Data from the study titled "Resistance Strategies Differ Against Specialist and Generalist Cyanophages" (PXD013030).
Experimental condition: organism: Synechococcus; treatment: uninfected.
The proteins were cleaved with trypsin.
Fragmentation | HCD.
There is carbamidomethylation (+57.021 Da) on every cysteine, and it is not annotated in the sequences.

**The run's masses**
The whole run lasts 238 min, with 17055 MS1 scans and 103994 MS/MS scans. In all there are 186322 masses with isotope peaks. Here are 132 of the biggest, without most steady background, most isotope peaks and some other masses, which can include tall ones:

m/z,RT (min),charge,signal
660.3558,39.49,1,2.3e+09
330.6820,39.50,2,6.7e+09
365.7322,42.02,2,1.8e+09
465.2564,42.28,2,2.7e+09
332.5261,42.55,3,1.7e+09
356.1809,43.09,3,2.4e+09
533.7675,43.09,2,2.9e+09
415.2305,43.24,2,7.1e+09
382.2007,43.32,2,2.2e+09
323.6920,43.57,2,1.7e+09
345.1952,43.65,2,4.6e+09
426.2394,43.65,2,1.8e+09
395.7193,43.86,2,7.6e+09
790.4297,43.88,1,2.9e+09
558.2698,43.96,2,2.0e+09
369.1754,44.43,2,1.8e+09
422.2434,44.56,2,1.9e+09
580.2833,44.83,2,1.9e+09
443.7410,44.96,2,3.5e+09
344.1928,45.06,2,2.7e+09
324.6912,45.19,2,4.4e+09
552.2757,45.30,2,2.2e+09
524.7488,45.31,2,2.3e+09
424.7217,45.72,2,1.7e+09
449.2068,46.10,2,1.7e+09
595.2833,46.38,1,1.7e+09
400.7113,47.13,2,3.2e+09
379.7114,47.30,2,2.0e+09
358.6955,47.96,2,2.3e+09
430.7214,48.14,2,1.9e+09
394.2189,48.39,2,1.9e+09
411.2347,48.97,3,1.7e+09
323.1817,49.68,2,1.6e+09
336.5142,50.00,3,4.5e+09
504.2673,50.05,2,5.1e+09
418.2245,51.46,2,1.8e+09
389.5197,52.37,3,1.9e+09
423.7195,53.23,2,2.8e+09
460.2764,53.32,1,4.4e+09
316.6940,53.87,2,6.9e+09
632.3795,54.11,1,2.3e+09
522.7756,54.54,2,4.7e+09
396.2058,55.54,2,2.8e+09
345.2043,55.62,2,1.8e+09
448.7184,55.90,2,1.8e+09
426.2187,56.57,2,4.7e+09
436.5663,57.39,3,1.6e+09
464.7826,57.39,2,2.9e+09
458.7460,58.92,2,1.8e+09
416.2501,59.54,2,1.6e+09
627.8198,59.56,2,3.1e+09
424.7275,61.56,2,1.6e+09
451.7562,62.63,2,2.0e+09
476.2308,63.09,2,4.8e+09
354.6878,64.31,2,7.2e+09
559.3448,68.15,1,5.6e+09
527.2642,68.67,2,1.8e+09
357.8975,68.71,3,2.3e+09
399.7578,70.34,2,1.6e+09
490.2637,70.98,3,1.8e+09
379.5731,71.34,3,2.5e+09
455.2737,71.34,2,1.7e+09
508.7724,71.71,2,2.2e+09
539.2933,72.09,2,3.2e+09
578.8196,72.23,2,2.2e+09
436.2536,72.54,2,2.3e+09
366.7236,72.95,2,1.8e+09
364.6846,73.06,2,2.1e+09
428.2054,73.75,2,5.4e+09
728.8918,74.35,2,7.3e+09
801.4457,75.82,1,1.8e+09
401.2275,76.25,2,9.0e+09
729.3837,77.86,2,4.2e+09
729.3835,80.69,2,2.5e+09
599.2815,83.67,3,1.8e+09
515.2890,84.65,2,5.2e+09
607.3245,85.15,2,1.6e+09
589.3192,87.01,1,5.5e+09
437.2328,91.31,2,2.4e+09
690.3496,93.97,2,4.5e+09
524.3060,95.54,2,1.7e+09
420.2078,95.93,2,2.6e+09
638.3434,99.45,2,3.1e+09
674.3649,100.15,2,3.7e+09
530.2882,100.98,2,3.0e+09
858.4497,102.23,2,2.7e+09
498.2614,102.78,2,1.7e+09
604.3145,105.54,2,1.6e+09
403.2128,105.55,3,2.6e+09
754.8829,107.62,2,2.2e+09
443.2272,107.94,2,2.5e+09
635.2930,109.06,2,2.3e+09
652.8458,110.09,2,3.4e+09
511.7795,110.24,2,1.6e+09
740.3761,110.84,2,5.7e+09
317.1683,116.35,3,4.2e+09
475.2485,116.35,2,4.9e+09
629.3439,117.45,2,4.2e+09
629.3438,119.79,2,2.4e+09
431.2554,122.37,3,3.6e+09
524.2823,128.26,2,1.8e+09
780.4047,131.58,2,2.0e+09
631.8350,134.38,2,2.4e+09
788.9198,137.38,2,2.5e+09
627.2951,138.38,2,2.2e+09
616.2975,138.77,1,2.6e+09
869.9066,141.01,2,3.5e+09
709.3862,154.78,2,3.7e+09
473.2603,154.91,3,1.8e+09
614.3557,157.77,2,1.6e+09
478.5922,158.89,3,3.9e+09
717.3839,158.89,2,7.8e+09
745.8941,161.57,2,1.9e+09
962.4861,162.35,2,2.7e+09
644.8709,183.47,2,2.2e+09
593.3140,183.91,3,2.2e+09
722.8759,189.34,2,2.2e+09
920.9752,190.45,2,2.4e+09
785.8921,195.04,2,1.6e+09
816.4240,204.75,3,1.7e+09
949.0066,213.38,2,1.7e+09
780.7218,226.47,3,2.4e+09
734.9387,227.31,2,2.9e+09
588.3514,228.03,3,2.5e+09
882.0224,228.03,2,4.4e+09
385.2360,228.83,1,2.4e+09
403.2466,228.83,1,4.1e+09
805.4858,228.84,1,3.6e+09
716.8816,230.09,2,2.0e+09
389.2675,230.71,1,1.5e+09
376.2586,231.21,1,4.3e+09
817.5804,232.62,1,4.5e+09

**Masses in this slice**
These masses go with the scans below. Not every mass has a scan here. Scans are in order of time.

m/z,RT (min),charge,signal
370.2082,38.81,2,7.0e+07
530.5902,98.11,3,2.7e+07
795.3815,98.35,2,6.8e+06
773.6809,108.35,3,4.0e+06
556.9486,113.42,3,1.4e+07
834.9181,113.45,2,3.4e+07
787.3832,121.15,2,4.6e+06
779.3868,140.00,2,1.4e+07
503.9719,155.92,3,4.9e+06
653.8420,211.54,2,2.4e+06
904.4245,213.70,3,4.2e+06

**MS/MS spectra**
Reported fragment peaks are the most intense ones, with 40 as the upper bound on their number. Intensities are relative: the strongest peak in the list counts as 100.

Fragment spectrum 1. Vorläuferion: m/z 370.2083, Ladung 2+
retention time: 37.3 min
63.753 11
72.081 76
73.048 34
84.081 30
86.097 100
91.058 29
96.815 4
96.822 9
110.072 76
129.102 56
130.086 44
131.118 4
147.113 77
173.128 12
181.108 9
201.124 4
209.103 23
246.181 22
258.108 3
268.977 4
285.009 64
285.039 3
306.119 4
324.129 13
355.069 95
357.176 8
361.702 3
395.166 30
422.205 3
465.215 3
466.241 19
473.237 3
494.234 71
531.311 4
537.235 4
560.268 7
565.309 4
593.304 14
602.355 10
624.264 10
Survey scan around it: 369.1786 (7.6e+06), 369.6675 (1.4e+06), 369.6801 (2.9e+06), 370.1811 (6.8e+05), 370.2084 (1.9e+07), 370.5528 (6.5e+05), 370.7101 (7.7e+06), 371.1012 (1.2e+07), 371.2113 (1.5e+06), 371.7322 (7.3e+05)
Fragment annotation: 72.081 = V immonium; 84.081 = K-NH3 immonium; 110.072 = H immonium; 129.102 = y(1)-H2O; 130.086 = y(1)-NH3; 147.113 = y(1); 181.108 = a(2); 209.103 = b(2); 246.181 = y(2); 258.108 = ADA internal; 306.119 = b(3)-H2O; 324.129 = b(3); 357.176 = ADAV internal; 395.166 = b(4); 466.241 = a(5); 494.234 = b(5); 531.311 = y(5); 565.309 = a(6); 593.304 = b(6); 602.355 = y(6)
Leading candidate: HADAVVK
Match probability: 99%
Could also be: none

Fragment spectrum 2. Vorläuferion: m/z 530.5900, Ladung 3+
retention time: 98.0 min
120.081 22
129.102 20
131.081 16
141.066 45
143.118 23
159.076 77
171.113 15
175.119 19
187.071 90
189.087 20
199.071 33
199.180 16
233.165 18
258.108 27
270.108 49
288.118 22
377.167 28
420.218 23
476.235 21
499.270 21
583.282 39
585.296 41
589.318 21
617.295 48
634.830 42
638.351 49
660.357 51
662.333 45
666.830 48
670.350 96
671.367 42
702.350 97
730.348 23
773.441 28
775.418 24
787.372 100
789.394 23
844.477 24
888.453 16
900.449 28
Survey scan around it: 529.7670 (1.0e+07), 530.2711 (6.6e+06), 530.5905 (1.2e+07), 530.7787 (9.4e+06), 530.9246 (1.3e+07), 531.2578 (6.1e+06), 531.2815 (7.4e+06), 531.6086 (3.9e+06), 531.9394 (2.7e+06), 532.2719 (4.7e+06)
Fragment annotation: 159.076 = a(2); 175.119 = y(1); 187.071 = b(2); 258.108 = b(3); 585.296 = y(9)-CH4SO 2+; 617.295 = y(9) 2+; 634.830 = y(10)-CH4SO 2+; 666.830 = y(10) 2+; 670.350 = y(11)-CH4SO 2+; 702.350 = y(11) 2+
Leading candidate: GEAVERPPVWM(ox)M(ox)R
Match probability: 90%
Could also be: none

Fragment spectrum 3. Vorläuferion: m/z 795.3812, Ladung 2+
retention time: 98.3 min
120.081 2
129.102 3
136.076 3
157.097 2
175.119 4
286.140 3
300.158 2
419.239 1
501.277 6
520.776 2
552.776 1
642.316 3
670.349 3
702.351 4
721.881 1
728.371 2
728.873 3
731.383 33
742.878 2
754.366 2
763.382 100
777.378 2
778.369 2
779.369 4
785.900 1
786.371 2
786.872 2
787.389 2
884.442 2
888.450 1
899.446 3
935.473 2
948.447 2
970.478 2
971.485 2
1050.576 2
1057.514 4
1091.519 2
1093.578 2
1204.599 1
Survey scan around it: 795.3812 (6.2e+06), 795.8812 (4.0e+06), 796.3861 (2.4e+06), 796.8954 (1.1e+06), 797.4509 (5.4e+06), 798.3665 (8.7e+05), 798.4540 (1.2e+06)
Fragment annotation: 175.119 = y(1); 520.776 = y(8)-CH4SO 2+; 552.776 = y(8) 2+; 642.316 = b(6); 670.349 = y(11)-CH4SO 2+; 702.351 = y(11) 2+; 763.382 = parent-CH4SO 2+; 786.371 = parent-H2O 2+; 786.872 = parent-NH3 2+; 787.389 = y(6)-CH4SO; 884.442 = y(7)-CH4SO; 948.447 = y(7)
Leading candidate: GEAVERPPVWM(ox)M(ox)R
Match probability: 90%
Could also be: none

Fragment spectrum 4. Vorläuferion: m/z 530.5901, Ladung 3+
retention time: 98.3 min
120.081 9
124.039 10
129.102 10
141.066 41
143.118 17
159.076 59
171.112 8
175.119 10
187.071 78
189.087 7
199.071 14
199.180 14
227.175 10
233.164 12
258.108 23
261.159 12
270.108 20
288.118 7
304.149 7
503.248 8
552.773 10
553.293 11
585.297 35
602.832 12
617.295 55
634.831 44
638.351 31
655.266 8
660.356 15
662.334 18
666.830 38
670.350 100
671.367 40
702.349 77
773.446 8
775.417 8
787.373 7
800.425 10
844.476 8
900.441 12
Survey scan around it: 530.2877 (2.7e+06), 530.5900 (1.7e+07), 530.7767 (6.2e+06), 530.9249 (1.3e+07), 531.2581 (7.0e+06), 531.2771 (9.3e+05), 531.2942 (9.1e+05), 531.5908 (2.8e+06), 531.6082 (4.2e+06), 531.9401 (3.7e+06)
The same precursor as scan 2 and at about the same time. The peaks in common include scan 2's b(2), b(3), y(1), y(9) 2+, y(10) 2+ and y(11) 2+.
Fragment annotation: 159.076 = a(2); 175.119 = y(1); 187.071 = b(2); 258.108 = b(3); 552.773 = y(8) 2+; 585.297 = y(9)-CH4SO 2+; 617.295 = y(9) 2+; 634.831 = y(10)-CH4SO 2+; 655.266 = y(4); 666.830 = y(10) 2+; 670.350 = y(11)-CH4SO 2+; 702.349 = y(11) 2+
Leading candidate: GEAVERPPVWM(ox)M(ox)R
Match probability: 99%
Could also be: none

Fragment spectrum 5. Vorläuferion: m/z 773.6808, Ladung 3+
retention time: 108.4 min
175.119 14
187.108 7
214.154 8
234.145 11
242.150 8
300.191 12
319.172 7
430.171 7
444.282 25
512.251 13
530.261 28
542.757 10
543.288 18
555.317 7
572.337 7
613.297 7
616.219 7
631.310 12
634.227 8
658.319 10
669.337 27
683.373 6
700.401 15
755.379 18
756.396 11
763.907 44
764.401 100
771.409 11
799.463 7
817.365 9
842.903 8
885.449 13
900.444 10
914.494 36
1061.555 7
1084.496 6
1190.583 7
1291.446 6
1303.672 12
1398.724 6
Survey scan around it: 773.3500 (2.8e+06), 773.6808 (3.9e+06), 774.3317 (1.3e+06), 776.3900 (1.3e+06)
Fragment annotation: 234.145 = y(2); 444.282 = y(4); 555.317 = y(5)-NH3; 572.337 = y(5); 616.219 = b(6)-H2O; 634.227 = b(6); 683.373 = y(6)-NH3; 700.401 = y(6); 799.463 = y(7); 842.903 = y(16) 2+; 914.494 = y(8); 1291.446 = b(13)
Leading candidate: SDTDTNPDTDGDGIDVQQPISK picked at isotope +1
Match probability: 90%
Could also be: none

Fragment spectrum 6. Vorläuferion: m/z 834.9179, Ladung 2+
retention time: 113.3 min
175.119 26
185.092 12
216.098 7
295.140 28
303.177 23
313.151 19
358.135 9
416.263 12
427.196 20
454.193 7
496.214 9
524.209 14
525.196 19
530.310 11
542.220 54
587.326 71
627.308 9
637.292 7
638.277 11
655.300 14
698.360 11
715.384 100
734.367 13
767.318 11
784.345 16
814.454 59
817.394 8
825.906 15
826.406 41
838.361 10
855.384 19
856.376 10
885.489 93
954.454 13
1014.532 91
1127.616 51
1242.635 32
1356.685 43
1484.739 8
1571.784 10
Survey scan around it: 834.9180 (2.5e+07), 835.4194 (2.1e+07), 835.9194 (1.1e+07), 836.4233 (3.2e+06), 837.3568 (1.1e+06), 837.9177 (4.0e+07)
Fragment annotation: 175.119 = y(1); 185.092 = b(2); 216.098 = SQ internal; 295.140 = b(3)-H2O; 303.177 = y(2); 313.151 = b(3); 358.135 = QND internal; 416.263 = y(3); 427.196 = b(4); 524.209 = b(5)-H2O; 525.196 = b(5)-NH3; 530.310 = y(4); 542.220 = b(5); 587.326 = y(5); 627.308 = a(6); 637.292 = b(6)-H2O; 638.277 = b(6)-NH3; 655.300 = b(6); 698.360 = y(6)-NH3; 715.384 = y(6); 734.367 = y(13)-NH3 2+; 767.318 = b(7)-NH3; 784.345 = b(7); 814.454 = y(7); 825.906 = parent-H2O 2+; 826.406 = parent-NH3 2+; 838.361 = b(8)-NH3; 855.384 = b(8); 885.489 = y(8); 954.454 = b(9); 1014.532 = y(9); 1127.616 = y(10); 1242.635 = y(11); 1356.685 = y(12); 1484.739 = y(13); 1571.784 = y(14)
Leading candidate: PSQNDLEAVQGNIQR
Match probability: 99%
Could also be: none

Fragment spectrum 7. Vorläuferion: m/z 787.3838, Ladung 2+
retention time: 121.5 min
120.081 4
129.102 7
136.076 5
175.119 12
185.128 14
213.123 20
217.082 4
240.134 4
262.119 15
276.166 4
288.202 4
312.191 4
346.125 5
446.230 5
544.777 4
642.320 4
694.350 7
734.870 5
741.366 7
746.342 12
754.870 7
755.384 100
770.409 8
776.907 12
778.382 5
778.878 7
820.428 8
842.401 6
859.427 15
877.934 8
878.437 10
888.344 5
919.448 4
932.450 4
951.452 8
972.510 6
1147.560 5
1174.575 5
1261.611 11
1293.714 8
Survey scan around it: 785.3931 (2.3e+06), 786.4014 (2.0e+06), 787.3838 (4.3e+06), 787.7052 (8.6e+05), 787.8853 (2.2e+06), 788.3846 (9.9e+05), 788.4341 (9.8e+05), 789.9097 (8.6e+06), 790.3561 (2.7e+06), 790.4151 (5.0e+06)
Fragment annotation: 175.119 = y(1); 544.777 = y(8) 2+; 642.320 = b(6); 694.350 = y(11) 2+; 755.384 = parent-CH4SO 2+; 778.382 = parent-H2O 2+; 778.878 = parent-H2O 2+ 13C; 932.450 = y(7)
Leading candidate: GEAVERPPVWM(ox)MR
Match probability: 50%
Could also be: GEAVERPPVWMM(ox)R, probability 40%

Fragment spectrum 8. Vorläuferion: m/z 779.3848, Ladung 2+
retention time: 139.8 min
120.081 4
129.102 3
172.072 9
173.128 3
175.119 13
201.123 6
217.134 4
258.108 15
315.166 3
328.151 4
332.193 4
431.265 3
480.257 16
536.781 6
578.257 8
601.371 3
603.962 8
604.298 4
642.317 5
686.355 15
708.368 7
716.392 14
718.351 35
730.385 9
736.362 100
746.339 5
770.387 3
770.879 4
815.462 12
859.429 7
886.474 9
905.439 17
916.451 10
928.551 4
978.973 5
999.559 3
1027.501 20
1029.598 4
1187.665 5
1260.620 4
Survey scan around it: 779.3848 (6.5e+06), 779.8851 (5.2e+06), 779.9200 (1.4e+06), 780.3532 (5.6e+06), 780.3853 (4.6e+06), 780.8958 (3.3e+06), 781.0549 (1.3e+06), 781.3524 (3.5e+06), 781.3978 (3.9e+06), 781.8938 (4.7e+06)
Relative to scan 3, the neutral mass is about 31.99 Da lighter. Recurring here: scan 3's b(6) and y(1). Shifted by that mass, divided by the ion's charge: that scan's y(7) to 916.451, y(8) 2+ to 536.781, y(11) 2+ to 686.355.
Fragment annotation: 175.119 = y(1); 258.108 = b(3); 536.781 = y(8) 2+; 642.317 = b(6); 686.355 = y(11) 2+; 770.387 = parent-H2O 2+; 770.879 = parent-NH3 2+; 916.451 = y(7)
Leading candidate: GEAVERPPVWMMR
Match probability: 90%
Could also be: none

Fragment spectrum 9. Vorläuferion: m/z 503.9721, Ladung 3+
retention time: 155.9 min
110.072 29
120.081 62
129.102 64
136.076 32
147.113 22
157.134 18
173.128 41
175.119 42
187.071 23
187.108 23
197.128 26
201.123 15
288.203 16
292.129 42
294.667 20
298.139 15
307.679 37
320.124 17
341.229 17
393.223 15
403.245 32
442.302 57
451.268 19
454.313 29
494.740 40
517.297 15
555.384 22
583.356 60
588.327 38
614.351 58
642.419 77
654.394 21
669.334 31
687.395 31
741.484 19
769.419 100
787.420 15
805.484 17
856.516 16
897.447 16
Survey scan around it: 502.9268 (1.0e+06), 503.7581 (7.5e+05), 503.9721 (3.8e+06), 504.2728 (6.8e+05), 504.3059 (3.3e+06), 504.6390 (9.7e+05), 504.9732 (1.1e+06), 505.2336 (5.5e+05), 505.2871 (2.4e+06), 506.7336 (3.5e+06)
Fragment annotation: 129.102 = y(1)-H2O; 147.113 = y(1); 173.128 = y(3) 2+; 341.229 = b(3); 442.302 = y(4); 454.313 = b(4); 555.384 = y(5); 583.356 = b(5); 642.419 = y(6); 654.394 = b(6); 741.484 = y(7); 769.419 = b(7); 856.516 = y(8)
Leading candidate: RALLEADVSLPVVK
Match probability: 99%
Could also be: none

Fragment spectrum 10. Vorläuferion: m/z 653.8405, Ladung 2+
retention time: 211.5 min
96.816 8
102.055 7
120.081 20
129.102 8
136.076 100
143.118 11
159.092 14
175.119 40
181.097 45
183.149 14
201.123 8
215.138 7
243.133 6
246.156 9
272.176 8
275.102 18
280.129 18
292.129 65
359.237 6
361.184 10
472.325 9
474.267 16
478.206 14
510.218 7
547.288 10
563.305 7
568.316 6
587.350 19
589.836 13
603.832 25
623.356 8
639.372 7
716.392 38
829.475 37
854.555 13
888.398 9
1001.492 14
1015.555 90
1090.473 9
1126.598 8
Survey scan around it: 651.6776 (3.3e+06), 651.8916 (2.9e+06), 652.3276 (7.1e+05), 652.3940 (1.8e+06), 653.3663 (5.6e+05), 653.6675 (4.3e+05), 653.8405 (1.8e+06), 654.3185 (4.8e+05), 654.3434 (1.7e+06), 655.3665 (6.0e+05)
Fragment annotation: 102.055 = E immonium; 136.076 = Y immonium; 159.092 = W immonium; 175.119 = y(1); 215.138 = LE-CO internal; 243.133 = LE internal; 275.102 = b(2)-NH3; 292.129 = b(2); 361.184 = y(3); 474.267 = y(4); 478.206 = b(3); 563.305 = y(9)-H2O 2+; 587.350 = y(5); 716.392 = y(6); 829.475 = y(7); 1015.555 = y(8)
Leading candidate: YQWLEILADR
Match probability: 99%
Could also be: none

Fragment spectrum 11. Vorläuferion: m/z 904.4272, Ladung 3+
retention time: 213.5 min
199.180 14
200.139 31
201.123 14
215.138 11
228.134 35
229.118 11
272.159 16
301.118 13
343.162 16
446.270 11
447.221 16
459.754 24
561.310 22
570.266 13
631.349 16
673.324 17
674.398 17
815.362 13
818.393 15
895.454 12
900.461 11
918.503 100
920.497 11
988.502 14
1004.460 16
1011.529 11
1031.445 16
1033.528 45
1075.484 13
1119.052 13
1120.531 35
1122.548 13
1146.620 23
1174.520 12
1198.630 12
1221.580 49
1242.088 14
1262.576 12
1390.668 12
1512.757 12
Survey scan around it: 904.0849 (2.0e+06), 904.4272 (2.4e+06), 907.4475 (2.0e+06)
Fragment annotation: 272.159 = ASL internal; 343.162 = DVQ internal; 446.270 = y(4); 447.221 = FIDA internal; 459.754 = y(8) 2+; 918.503 = y(8); 1033.528 = y(9); 1146.620 = y(10); 1174.520 = b(11)
Leading candidate: TSEETNDVQAVM(ox)DGALDPFIDASLR picked at isotope +1
Match probability: 90%
Could also be: none

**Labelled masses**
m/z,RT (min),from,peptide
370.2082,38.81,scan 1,HADAVVK
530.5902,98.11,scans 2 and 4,GEAVERPPVWM(ox)M(ox)R
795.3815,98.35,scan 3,GEAVERPPVWM(ox)M(ox)R
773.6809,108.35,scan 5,SDTDTNPDTDGDGIDVQQPISK picked at isotope +1
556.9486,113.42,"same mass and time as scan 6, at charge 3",PSQNDLEAVQGNIQR
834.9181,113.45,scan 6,PSQNDLEAVQGNIQR
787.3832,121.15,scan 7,GEAVERPPVWM(ox)MR (site uncertain)
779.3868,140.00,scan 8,GEAVERPPVWMMR
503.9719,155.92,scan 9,RALLEADVSLPVVK
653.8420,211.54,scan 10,YQWLEILADR
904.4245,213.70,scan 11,TSEETNDVQAVM(ox)DGALDPFIDASLR picked at isotope +1